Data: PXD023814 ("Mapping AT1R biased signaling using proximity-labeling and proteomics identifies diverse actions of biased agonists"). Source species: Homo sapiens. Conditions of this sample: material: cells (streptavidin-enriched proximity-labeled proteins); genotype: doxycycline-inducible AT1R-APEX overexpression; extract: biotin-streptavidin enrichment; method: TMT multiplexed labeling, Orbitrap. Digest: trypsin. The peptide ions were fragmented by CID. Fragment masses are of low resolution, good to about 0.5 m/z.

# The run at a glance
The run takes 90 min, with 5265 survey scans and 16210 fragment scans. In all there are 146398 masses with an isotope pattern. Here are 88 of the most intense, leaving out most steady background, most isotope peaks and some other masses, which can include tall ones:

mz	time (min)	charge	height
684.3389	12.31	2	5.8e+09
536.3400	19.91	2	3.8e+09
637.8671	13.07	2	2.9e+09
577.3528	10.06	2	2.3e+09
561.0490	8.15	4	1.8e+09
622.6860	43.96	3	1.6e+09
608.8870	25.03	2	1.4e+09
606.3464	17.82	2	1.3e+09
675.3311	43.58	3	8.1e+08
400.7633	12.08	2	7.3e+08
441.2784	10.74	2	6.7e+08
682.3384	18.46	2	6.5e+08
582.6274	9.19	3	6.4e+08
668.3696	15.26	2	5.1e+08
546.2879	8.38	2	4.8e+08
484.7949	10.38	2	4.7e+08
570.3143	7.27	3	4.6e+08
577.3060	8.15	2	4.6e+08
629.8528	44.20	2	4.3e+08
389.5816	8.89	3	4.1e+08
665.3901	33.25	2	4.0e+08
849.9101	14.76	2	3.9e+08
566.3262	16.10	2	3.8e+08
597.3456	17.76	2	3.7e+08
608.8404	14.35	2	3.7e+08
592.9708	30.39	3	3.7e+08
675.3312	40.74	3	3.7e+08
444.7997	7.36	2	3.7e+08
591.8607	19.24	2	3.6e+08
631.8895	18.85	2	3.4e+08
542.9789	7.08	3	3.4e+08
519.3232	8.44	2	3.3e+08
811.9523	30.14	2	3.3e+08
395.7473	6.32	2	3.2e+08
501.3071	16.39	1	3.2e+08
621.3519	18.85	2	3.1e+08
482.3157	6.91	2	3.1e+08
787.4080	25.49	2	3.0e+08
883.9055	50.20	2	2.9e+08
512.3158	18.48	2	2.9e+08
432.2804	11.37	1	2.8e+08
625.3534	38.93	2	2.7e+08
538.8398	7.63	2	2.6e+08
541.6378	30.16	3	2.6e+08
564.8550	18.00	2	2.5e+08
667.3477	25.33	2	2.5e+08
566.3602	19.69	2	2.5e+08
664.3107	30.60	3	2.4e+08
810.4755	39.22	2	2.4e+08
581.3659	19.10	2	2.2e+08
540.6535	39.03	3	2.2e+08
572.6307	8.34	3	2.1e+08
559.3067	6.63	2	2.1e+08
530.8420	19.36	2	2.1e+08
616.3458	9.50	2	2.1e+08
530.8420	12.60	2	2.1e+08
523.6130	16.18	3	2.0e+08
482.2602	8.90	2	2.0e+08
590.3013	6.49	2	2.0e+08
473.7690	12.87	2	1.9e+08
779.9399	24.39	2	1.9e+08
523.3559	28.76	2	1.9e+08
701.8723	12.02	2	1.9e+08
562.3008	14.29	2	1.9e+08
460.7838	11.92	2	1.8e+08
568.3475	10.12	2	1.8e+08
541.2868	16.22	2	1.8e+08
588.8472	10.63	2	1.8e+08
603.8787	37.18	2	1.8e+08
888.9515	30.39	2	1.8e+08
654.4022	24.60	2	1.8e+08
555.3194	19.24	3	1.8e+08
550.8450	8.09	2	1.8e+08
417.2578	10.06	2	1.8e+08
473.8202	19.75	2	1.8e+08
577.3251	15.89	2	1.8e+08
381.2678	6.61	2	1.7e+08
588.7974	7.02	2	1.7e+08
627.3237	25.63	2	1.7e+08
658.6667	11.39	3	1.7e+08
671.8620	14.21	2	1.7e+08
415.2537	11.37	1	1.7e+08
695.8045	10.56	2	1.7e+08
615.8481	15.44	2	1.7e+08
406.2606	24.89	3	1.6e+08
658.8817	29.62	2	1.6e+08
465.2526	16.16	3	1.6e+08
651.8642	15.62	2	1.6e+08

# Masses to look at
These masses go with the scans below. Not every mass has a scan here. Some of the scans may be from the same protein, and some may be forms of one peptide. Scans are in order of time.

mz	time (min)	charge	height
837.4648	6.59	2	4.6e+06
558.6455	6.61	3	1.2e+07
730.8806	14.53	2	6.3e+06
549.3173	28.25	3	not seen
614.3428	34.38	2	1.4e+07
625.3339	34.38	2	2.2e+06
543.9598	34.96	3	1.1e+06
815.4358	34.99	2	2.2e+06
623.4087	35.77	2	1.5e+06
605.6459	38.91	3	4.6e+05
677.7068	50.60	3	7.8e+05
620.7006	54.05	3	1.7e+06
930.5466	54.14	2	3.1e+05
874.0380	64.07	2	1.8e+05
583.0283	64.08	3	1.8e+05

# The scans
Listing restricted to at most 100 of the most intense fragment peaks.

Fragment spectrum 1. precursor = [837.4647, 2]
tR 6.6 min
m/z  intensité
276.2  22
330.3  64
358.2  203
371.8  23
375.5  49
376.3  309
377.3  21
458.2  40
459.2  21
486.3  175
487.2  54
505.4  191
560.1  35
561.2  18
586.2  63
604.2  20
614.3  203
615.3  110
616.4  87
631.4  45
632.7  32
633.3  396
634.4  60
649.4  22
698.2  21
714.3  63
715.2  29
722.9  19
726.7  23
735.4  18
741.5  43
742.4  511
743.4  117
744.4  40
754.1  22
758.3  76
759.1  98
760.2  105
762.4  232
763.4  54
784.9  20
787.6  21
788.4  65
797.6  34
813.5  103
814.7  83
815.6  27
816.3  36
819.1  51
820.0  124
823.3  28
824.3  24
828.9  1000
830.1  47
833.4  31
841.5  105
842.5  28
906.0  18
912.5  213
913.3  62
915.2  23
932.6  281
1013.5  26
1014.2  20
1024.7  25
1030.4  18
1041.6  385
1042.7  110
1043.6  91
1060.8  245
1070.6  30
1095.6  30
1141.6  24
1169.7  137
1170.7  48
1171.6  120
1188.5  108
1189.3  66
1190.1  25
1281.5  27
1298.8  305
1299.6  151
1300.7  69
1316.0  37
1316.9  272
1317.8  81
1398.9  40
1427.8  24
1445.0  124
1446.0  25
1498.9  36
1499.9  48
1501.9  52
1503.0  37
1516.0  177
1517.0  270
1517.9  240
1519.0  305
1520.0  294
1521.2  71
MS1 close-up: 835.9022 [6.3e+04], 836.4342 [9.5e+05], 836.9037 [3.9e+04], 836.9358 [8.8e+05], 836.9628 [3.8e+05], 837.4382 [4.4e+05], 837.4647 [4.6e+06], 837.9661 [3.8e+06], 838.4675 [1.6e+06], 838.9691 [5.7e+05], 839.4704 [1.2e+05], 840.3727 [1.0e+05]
ID: [+229.1629]-QQQQVAEQEK[+229.1629]
Assignment confidence: 99%
Source protein: Apoptosis-stimulating of p53 protein 2 (TP53BP2, Q13625)
Assigned peaks: y1+ (376.3); y2+ (505.4); y3+ (633.3); y4+ (762.4); y5+ (833.4); y6+ (932.6); y7+ (1060.8); y8+ (1188.5); y9+ (1316.9); b1+ (358.2); b2+ (486.3); b3+ (614.3); b4+ (742.4); b5+ (841.5); b6+ (912.5); b7+ (1041.6); b8+ (1169.7); b9+ (1298.8); y8-NH3+ (1171.6); b9-NH3+ (1281.5); a1+ (330.3); a4+ (714.3); a5+ (813.5); a8+ (1141.6); parent-H2O++ (828.9); y1+ 13C (377.3); y3+ 13C (634.4); b4+ 13C (743.4); y4+ 13C (763.4); b5+ 13C (842.5); b6+ 13C (913.3); b7+ 13C (1042.7); b9+ 13C (1299.6); y9+ 13C (1317.8)

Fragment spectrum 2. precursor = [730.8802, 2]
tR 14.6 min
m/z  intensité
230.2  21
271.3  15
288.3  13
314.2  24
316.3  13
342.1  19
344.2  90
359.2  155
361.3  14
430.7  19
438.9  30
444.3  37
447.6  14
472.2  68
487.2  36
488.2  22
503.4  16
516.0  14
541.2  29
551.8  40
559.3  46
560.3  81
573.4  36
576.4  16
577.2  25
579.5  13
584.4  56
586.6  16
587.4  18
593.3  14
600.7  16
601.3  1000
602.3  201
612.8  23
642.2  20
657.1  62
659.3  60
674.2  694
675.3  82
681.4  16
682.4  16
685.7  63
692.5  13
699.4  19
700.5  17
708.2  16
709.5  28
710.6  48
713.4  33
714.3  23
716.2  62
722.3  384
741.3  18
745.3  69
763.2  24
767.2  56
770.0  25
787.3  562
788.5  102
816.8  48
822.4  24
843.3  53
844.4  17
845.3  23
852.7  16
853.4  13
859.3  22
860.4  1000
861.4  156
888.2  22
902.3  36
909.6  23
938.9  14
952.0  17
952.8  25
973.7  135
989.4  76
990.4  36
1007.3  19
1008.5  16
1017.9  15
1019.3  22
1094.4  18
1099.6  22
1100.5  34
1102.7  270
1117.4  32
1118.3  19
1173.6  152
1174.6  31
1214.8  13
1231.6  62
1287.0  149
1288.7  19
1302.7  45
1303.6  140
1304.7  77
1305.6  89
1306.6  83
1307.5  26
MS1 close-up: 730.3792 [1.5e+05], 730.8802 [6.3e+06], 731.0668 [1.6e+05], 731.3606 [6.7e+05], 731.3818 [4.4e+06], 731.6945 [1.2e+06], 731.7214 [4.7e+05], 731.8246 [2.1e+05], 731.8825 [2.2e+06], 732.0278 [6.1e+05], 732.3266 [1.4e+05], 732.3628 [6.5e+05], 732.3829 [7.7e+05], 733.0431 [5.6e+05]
ID: [+229.1629]-NQSDADLEALR
Assignment confidence: 99%
Source protein: Apoptosis-stimulating of p53 protein 2 (TP53BP2, Q13625)
Assigned peaks: y3+ (359.2); y5+ (601.3); y7+ (787.3); y8+ (902.3); y9+ (989.4); y10+ (1117.4); b1+ (344.2); b2+ (472.2); b3+ (559.3); b4+ (674.2); b5+ (745.3); b6+ (860.4); b7+ (973.7); b8+ (1102.7); b9+ (1173.6); y5-NH3+ (584.4); y10-H2O+ (1099.6); y10-NH3+ (1100.5); b3-H2O+ (541.2); b6-NH3+ (843.3); a2+ (444.3); parent-H2O++ (722.3); y5+ 13C (602.3); b4+ 13C (675.3); y7+ 13C (788.5); b6-NH3+ 13C (844.4); b6+ 13C (861.4); y9+ 13C (990.4); y10+ 13C (1118.3); b9+ 13C (1174.6)

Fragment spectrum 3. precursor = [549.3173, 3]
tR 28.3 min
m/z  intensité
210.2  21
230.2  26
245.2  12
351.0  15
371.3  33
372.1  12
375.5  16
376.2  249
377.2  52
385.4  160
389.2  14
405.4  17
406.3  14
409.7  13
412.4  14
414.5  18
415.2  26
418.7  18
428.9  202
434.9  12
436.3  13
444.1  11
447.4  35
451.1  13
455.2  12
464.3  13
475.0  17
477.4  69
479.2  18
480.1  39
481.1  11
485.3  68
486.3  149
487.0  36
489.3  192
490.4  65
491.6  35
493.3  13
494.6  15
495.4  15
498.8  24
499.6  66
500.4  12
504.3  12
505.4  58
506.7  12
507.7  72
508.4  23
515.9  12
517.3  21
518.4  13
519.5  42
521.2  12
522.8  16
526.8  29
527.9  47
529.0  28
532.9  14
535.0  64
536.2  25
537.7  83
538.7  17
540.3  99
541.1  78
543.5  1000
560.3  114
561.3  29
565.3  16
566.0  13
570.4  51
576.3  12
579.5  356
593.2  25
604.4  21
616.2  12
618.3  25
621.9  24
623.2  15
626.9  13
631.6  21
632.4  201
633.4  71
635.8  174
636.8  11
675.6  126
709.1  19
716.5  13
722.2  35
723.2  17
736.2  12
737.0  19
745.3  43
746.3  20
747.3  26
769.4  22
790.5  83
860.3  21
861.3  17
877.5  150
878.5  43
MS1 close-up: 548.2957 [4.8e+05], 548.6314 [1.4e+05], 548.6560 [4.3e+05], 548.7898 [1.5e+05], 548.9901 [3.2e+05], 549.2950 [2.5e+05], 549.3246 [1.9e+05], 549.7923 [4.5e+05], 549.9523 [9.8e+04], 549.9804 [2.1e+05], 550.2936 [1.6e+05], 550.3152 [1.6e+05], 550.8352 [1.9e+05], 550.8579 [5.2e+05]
ID: [+229.1629]-AAIFHSDDALK[+229.1629]
Assignment confidence: 99%
Source protein: Solute carrier family 12 member 6 (SLC12A6, Q9UHW9)
Assigned peaks: y1+ (376.2); y2+ (489.3); y3+ (560.3); y4+ (675.6); y5+ (790.5); y6+ (877.5); b3+ (485.3); b4+ (632.4); b5+ (769.4); b5++ (385.4); b6++ (428.9); b7++ (486.3); b9++ (579.5); b10++ (635.8); parent-H2O+++ (543.5); y1+ 13C (377.2); y2+ 13C (490.4); y3+ 13C (561.3); b4+ 13C (633.4); y6+ 13C (878.5)

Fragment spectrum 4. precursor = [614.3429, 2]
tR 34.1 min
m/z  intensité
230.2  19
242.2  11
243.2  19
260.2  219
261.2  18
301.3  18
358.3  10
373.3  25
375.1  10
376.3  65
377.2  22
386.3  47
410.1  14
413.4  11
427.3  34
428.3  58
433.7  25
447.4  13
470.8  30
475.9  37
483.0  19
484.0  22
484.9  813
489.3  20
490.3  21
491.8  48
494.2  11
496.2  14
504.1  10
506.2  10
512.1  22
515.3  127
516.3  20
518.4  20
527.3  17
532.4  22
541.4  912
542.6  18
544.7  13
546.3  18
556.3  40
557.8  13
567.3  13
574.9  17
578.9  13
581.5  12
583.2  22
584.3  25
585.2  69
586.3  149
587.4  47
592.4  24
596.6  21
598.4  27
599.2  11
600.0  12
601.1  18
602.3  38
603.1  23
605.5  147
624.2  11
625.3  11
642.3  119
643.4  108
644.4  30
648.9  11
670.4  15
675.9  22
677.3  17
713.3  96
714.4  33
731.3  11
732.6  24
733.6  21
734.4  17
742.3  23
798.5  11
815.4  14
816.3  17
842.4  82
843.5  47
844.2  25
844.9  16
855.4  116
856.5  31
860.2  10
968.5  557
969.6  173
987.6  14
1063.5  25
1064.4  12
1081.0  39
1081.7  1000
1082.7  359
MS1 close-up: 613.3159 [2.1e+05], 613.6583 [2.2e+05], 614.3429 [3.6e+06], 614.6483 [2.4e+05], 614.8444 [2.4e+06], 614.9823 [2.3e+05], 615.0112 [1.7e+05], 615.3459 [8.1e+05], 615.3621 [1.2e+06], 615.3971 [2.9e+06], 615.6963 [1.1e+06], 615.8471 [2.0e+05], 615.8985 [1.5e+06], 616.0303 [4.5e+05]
ID: [+229.1629]-GVEAGPDLLQ
Assignment confidence: 99%
Source protein: Isoform 3 of Heterogeneous nuclear ribonucleoprotein Q (SYNCRIP, O60506-3) (or a close relative)
Assigned peaks: y2+ (260.2); y3+ (373.3); y5+ (585.2); y6+ (642.3); y7+ (713.3); y8+ (842.4); b2+ (386.3); b3+ (515.3); b4+ (586.3); b5+ (643.4); b7+ (855.4); b8+ (968.5); b9+ (1081.7); parent-H2O++ (605.5); b3+ 13C (516.3); b4+ 13C (587.4); b5+ 13C (644.4); y7+ 13C (714.4); y8+ 13C (843.5); b7+ 13C (856.5); b8+ 13C (969.6); b9+ 13C (1082.7)

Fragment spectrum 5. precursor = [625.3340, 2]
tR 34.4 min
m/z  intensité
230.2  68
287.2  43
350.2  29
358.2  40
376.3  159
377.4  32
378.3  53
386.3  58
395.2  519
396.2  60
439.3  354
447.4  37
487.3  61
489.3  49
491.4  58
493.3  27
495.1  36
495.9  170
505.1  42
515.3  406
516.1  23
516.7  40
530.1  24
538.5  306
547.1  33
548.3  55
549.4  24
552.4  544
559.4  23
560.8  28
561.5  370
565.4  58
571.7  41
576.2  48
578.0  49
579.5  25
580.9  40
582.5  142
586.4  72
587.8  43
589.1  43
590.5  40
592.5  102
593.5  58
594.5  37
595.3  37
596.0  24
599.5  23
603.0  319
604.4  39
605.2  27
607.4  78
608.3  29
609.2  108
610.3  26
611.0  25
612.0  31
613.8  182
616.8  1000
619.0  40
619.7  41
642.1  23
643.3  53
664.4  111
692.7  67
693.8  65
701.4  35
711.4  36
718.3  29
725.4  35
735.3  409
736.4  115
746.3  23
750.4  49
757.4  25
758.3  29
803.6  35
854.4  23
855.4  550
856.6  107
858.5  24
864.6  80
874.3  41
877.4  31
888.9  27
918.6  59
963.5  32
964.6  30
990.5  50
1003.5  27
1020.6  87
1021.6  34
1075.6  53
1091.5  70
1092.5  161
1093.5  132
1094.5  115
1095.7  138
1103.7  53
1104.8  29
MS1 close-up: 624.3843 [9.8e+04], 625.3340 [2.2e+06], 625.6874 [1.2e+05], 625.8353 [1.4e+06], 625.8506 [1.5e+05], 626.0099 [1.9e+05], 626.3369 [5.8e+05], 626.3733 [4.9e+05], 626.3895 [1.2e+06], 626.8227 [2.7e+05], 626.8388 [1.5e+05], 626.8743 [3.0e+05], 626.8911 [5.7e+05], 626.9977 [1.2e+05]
Compared with scan 4, this peptide measures about 21.98 Da heavier. The peaks in common include that scan's b2+, b3+, b4+ and b5+. Shifted by that mass: scan 4's b7+ to 877.4, b8+ to 990.5, b9+ to 1103.7, y5+ to 607.4, y6+ to 664.4.
ID: [+229.1629]-GVEAGPDLLQ and a sodium ion in place of a proton (+21.982 Da), position not fixed by the fragments
Assignment confidence: 90%
Source protein: Isoform 3 of Heterogeneous nuclear ribonucleoprotein Q (SYNCRIP, O60506-3) (or a close relative)
Assigned peaks: y5+ (607.4); y6+ (664.4); y7+ (735.3); y9+ (963.5); b1+ (287.2); b2+ (386.3); b3+ (515.3); b4+ (586.4); b5+ (643.3); b7+ (877.4); b8+ (990.5); b9+ (1103.7); y4-NH3+ (493.3); a3+ (487.3); y5+ 13C (608.3); y7+ 13C (736.4); b9+ 13C (1104.8)

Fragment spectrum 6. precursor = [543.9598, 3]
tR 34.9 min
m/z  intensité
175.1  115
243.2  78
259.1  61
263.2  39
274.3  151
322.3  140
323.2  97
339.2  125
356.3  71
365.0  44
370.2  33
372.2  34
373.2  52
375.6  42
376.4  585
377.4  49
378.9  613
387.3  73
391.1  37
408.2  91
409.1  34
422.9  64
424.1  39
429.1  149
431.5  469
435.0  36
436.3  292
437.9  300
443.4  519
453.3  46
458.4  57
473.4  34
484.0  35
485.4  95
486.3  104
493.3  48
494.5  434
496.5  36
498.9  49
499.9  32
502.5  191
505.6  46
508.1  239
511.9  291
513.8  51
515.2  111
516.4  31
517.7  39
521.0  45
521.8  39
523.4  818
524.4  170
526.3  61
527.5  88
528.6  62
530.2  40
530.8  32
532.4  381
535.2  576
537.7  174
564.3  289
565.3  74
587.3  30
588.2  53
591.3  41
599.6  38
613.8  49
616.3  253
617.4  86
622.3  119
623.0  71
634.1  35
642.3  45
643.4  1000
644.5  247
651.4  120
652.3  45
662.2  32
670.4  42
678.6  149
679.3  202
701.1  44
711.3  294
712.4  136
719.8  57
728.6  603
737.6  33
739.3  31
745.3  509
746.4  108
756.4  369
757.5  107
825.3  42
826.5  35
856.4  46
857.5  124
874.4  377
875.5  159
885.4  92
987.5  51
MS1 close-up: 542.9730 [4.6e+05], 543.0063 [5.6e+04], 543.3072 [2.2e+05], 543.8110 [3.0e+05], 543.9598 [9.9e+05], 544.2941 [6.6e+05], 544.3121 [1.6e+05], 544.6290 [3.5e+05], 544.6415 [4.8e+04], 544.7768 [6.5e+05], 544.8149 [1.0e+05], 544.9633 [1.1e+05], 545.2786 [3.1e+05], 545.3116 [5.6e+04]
ID: [+229.1629]-DLGQIEENDLVR
Assignment confidence: 99%
Source protein: Disco-interacting protein 2 homolog B (DIP2B, Q9P265)
Assigned peaks: y1+ (175.1); y2+ (274.3); y3+ (387.3); y5+ (616.3); y6+ (745.3); y6++ (373.2); y7+ (874.4); y7++ (437.9); y8+ (987.5); y8++ (494.5); b2+ (458.4); b3+ (515.2); b5+ (756.4); b5++ (378.9); b6+ (885.4); b6++ (443.4); b7++ (508.1); b9++ (622.3); b10++ (679.3); b11++ (728.6); y3-NH3+ (370.2); b4+ or y11++ (643.4); b3+ 13C (516.4); y5+ 13C (617.4); y6+ 13C (746.4); b5+ 13C (757.5); y7+ 13C (875.5)

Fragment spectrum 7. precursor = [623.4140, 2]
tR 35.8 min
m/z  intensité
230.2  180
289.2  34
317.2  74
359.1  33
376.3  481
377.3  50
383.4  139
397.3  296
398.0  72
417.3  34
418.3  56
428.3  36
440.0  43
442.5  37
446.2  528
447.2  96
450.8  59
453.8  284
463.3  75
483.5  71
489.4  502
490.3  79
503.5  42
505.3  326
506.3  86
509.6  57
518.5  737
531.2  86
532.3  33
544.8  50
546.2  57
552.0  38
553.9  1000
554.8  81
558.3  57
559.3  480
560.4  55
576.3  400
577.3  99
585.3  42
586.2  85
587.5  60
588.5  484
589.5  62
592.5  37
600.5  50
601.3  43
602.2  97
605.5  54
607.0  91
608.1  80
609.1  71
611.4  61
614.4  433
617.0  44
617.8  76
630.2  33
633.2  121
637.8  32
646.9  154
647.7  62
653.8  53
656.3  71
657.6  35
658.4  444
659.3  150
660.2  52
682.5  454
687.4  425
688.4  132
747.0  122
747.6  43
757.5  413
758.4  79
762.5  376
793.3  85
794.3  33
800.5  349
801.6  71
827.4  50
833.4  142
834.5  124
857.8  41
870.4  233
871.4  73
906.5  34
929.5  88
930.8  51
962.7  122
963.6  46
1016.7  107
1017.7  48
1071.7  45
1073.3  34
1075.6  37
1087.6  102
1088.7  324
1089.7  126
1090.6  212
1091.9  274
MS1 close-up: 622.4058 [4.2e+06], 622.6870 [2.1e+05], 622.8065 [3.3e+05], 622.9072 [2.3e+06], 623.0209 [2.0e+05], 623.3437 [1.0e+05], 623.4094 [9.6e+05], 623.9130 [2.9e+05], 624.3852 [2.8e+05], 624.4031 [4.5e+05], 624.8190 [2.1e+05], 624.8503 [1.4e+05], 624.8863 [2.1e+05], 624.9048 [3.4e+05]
ID: [+229.1629]-SEIVVLK[+229.1629]
Assignment confidence: 99%
Source protein: Cilium assembly protein DZIP1 (DZIP1, Q86YF9)
Assigned peaks: y1+ (376.3); y2+ (489.4); y3+ (588.5); y4+ (687.4); y5+ (800.5); y6+ (929.5); b1+ (317.2); b2+ (446.2); b3+ (559.3); b4+ (658.4); b5+ (757.5); b6+ (870.4); b2-H2O+ (428.3); a1+ (289.2); a3+ (531.2); parent-H2O++ (614.4); y1+ 13C (377.3); b2+ 13C (447.2); y2+ 13C (490.3); b3+ 13C (560.4); y3+ 13C (589.5); b4+ 13C (659.3); y4+ 13C (688.4); b5+ 13C (758.4); y5+ 13C (801.6); b6+ 13C (871.4)

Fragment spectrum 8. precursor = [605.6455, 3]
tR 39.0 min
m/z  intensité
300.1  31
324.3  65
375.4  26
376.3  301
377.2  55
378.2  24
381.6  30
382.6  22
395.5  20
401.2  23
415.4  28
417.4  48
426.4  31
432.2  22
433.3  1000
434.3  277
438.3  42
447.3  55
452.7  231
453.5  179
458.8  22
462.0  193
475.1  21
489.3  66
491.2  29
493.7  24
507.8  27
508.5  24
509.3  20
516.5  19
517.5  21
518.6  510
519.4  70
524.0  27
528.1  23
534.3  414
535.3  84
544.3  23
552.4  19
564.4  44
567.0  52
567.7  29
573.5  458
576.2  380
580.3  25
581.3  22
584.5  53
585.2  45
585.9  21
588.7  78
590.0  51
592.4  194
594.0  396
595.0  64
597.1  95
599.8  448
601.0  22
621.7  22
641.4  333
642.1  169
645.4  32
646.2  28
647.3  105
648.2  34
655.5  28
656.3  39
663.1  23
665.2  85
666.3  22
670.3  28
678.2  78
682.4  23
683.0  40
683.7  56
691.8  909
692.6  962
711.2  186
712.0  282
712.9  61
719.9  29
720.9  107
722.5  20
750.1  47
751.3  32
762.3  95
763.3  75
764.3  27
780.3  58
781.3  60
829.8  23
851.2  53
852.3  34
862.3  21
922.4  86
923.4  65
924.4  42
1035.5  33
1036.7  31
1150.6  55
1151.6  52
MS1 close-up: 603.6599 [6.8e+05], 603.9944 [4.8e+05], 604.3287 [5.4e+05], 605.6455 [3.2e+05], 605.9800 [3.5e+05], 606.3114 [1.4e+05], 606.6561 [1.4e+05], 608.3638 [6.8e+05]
ID: [+229.1629]-C[+57.0215]SC[+57.0215]LTALDMTGK[+229.1629]
Assignment confidence: 99%
Source protein: Disco-interacting protein 2 homolog B (DIP2B, Q9P265)
Assigned peaks: y1+ (376.3); y2+ (433.3); y3+ (534.3); y4+ (665.2); y6++ (447.3); b6+ (922.4); b6++ (462.0); b7+ (1035.5); b7++ (518.6); b8+ (1150.6); b8++ (576.2); b9++ (641.4); b10++ (691.8); y4-H2O+ (647.3); b6-H2O++ (452.7); b11-H2O++ (711.2); parent-H2O+++ (599.8); y1+ 13C (377.2); y2+ 13C (434.3); y3+ 13C (535.3); y4-H2O+ 13C (648.2); y4+ 13C (666.3); b6+ 13C (923.4)

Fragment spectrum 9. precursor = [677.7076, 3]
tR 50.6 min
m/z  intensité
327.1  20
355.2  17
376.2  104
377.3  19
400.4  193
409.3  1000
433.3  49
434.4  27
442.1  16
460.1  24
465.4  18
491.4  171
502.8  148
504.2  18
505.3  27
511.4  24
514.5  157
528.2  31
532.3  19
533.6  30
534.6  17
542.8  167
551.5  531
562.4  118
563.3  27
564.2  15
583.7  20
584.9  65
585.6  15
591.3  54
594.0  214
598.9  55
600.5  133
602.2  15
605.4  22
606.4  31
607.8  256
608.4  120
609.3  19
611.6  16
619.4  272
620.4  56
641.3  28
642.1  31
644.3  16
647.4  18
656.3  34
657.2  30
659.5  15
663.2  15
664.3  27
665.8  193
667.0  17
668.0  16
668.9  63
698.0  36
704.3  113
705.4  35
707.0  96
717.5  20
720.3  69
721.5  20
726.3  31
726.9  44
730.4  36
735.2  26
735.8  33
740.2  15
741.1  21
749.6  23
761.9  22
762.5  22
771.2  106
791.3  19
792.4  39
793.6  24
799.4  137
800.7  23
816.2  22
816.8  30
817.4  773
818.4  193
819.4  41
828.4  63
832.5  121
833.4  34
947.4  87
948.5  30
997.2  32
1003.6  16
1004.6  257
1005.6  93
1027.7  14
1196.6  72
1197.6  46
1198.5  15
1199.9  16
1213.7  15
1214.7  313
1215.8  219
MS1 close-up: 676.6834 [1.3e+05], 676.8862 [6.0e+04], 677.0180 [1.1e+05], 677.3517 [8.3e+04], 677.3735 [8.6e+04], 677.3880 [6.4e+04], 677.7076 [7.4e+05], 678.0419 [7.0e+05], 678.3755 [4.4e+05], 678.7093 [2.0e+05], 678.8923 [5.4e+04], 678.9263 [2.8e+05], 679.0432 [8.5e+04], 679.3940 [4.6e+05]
ID: [+229.1629]-MVMIQDGPLPTGADK[+229.1629]
Assignment confidence: 99%
Source protein: Far upstream element-binding protein 3 (FUBP3, Q96I24)
Assigned peaks: y1+ (376.2); y2+ (491.4); y3+ (562.4); y4+ (619.4); y5+ (720.3); y6+ (817.4); y6++ (409.3); y8++ (514.5); y9++ (542.8); y10++ (600.5); y11++ (664.3); b2+ (460.1); b3+ (591.3); b4+ (704.3); b5+ (832.5); b6+ (947.4); b7+ (1004.6); b7++ (502.8); b8++ (551.5); b9+ (1214.7); b9++ (607.8); b11++ (707.0); b13++ (771.2); y6-H2O+ (799.4); b9-H2O+ (1196.6); y1+ 13C (377.3); y4+ 13C (620.4); b4+ 13C (705.4); y5+ 13C (721.5); y6+ 13C (818.4); b5+ 13C (833.4); b6+ 13C (948.5); b7+ 13C (1005.6); b9-H2O+ 13C (1197.6); b9+ 13C (1215.8)

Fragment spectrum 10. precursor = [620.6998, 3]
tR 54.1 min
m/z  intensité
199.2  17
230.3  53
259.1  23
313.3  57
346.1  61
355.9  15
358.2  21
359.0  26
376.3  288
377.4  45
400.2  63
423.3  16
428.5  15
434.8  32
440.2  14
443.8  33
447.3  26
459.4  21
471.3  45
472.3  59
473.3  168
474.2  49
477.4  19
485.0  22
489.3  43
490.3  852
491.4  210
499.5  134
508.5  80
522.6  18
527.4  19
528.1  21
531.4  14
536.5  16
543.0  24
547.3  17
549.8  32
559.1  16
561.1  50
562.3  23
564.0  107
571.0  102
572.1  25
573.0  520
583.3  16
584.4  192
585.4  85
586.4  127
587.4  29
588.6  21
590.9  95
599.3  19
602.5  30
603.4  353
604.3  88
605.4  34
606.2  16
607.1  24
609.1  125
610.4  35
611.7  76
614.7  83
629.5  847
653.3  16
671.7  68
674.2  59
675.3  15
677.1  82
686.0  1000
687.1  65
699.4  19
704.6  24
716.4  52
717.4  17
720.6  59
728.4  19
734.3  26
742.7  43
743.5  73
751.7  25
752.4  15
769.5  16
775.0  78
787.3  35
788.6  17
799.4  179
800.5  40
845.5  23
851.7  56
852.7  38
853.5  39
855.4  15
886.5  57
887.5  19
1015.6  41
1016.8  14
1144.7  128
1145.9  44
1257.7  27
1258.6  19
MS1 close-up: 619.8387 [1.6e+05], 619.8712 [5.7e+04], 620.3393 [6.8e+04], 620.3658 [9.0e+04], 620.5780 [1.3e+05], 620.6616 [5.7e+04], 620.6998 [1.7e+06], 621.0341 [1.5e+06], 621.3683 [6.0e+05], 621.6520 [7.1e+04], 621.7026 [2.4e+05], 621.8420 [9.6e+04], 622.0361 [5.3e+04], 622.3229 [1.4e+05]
ID: [+229.1629]-QLLSGASEELLNK[+229.1629]
Assignment confidence: 99%
Source protein: Unconventional myosin-Ib (MYO1B, O43795)
Assigned peaks: y1+ (376.3); y2+ (490.3); y3+ (603.4); y4+ (716.4); y5+ (845.5); b2+ (471.3); b3+ (584.4); b6+ (799.4); b6++ (400.2); b7+ (886.5); b7++ (443.8); b8+ (1015.6); b8++ (508.5); b9+ (1144.7); b9++ (573.0); b10+ (1257.7); b10++ (629.5); b11++ (686.0); y2-NH3+ (473.3); b8-H2O++ (499.5); b9-H2O++ (564.0); b11-H2O++ (677.1); y3-NH3+ or y9-H2O++ (586.4); parent-H2O+++ (614.7); y1+ 13C (377.4); y2-NH3+ 13C (474.2); y2+ 13C (491.4); y3+ 13C (604.3); y4+ 13C (717.4); b6+ 13C (800.5); b7+ 13C (887.5); b8+ 13C (1016.8); b9+ 13C (1145.9); b10+ 13C (1258.6)

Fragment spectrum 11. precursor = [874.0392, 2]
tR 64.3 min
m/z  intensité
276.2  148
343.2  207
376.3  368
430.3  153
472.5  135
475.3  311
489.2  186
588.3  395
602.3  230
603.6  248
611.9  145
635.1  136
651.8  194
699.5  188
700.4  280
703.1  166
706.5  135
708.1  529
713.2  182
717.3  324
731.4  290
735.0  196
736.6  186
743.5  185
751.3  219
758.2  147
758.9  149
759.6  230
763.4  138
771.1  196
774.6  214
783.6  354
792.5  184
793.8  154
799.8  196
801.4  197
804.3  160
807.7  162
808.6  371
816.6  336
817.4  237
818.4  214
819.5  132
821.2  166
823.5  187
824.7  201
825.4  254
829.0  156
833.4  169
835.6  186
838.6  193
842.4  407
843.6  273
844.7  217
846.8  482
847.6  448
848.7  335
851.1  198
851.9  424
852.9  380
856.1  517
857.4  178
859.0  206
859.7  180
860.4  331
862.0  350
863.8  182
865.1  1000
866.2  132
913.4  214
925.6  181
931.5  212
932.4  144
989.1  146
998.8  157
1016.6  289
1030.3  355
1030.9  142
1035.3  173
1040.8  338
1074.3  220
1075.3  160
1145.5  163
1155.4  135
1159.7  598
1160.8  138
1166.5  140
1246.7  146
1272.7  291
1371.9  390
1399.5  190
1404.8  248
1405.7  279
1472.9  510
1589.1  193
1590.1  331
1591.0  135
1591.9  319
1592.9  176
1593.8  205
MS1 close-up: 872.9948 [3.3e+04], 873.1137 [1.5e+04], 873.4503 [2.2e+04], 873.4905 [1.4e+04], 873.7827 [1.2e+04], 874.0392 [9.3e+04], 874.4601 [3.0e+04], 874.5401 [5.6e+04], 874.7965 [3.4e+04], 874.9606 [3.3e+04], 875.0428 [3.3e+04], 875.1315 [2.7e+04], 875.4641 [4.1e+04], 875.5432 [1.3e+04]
ID: [+229.1629]-LSATESIVEIVK[+229.1629]
Assignment confidence: 99%
Source protein: Eukaryotic translation initiation factor 4 gamma 3 (EIF4G3, O43432)
Assigned peaks: y1+ (376.3); y2+ (475.3); y3+ (588.3); y4+ (717.3); y5+ (816.6); y7+ (1016.6); y9+ (1246.7); y11+ (1404.8); y11++ (703.1); b1+ (343.2); b2+ (430.3); b4+ (602.3); b5+ (731.4); b7+ (931.5); b9+ (1159.7); b10+ (1272.7); b11+ (1371.9); y4-H2O+ (699.5); y4-NH3+ (700.4); parent-H2O++ (865.1); b7+ 13C (932.4); b9+ 13C (1160.8)

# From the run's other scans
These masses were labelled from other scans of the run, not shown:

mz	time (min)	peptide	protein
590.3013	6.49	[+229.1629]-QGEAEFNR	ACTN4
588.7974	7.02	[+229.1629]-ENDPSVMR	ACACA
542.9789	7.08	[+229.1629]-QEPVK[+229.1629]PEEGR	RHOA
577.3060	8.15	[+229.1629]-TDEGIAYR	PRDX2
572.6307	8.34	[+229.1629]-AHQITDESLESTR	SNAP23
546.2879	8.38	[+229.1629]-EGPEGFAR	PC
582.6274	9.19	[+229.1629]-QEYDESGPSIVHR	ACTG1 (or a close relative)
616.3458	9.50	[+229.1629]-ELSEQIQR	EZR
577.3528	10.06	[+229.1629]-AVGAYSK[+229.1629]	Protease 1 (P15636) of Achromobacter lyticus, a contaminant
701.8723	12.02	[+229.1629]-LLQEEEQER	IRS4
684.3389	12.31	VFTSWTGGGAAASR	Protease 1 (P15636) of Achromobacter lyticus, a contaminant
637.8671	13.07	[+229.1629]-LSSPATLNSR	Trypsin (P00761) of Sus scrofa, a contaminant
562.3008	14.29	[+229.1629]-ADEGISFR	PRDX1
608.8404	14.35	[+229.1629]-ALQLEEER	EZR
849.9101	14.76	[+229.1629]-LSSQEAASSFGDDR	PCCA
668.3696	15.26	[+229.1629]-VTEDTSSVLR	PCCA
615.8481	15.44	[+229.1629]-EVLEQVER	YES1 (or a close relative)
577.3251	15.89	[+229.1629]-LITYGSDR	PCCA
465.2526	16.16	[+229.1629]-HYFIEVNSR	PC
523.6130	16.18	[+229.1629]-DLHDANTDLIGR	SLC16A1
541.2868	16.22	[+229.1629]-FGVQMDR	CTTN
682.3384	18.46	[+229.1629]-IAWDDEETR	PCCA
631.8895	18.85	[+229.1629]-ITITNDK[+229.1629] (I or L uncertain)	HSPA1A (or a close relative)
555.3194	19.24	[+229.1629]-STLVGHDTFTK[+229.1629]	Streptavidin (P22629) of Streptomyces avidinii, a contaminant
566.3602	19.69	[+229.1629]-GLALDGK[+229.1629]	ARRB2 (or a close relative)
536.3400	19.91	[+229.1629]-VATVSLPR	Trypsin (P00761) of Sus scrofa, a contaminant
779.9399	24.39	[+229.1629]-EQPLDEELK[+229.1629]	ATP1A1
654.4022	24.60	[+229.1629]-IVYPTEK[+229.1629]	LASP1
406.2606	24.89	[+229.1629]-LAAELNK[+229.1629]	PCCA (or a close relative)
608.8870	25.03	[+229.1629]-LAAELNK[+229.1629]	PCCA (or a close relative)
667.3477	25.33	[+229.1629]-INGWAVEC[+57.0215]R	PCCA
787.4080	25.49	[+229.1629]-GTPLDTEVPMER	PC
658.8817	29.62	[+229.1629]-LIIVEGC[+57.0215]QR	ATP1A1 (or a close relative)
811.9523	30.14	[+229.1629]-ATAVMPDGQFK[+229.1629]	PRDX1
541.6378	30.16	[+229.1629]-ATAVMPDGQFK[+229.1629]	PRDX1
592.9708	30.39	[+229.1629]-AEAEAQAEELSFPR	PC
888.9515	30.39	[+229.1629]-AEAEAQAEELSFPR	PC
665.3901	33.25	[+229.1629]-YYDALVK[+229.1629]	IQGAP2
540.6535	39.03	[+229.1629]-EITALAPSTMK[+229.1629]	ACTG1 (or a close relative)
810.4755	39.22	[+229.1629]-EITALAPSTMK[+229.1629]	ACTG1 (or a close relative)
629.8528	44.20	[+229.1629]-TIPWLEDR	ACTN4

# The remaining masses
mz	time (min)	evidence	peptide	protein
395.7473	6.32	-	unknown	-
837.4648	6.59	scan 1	[+229.1629]-QQQQVAEQEK[+229.1629]	TP53BP2
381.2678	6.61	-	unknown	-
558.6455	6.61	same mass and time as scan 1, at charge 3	[+229.1629]-QQQQVAEQEK[+229.1629]	TP53BP2
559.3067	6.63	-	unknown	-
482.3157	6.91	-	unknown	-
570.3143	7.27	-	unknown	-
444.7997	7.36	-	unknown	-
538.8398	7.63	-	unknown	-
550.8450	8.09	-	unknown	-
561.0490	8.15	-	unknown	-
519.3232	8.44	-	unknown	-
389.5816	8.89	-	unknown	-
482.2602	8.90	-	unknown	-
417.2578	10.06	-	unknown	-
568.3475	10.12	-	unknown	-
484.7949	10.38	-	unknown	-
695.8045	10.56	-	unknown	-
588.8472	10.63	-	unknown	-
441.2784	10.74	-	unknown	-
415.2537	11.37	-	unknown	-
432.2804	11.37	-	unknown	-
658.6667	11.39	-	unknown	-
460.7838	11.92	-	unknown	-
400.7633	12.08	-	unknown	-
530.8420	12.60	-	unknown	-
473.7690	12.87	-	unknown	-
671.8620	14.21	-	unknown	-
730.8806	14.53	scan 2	[+229.1629]-NQSDADLEALR	TP53BP2
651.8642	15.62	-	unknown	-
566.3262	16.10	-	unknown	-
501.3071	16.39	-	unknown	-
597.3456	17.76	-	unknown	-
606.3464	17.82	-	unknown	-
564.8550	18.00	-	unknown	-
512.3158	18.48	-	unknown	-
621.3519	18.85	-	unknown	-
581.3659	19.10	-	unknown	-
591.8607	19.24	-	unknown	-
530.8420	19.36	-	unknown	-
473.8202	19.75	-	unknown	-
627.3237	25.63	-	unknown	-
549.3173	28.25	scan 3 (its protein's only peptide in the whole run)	[+229.1629]-AAIFHSDDALK[+229.1629]	SLC12A6 (rests on one peptide)
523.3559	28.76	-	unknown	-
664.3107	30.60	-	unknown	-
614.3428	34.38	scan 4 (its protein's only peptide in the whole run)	[+229.1629]-GVEAGPDLLQ	SYNCRIP (or a close relative) (rests on one peptide)
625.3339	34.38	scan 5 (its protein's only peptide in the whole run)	[+229.1629]-GVEAGPDLLQ + a sodium ion in place of a proton (+21.982 Da) (site open)	SYNCRIP (or a close relative) (rests on one peptide)
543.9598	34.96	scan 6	[+229.1629]-DLGQIEENDLVR	DIP2B
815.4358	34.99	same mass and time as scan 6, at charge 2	[+229.1629]-DLGQIEENDLVR	DIP2B
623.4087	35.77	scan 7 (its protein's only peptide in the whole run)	[+229.1629]-SEIVVLK[+229.1629]	DZIP1 (rests on one peptide)
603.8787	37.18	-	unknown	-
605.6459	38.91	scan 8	[+229.1629]-C[+57.0215]SC[+57.0215]LTALDMTGK[+229.1629]	DIP2B
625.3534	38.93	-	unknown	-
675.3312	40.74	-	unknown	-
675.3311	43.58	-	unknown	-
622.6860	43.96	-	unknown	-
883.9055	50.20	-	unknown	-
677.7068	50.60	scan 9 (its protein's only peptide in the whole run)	[+229.1629]-MVMIQDGPLPTGADK[+229.1629]	FUBP3 (rests on one peptide)
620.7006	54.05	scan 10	[+229.1629]-QLLSGASEELLNK[+229.1629]	MYO1B
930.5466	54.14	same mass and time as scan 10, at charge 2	[+229.1629]-QLLSGASEELLNK[+229.1629]	MYO1B
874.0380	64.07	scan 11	[+229.1629]-LSATESIVEIVK[+229.1629]	EIF4G3
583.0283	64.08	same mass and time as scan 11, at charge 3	[+229.1629]-LSATESIVEIVK[+229.1629]	EIF4G3

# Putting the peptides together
- Scans 1 and 2: 2 peptides of Apoptosis-stimulating of p53 protein 2 (TP53BP2, Q13625). These scans cover residues 166-175 and 712-722 of its 1128 residues.
- Scans 6 and 8: 2 peptides of Disco-interacting protein 2 homolog B (DIP2B, Q9P265). These scans cover residues 353-364 and 975-986 of its 1576 residues.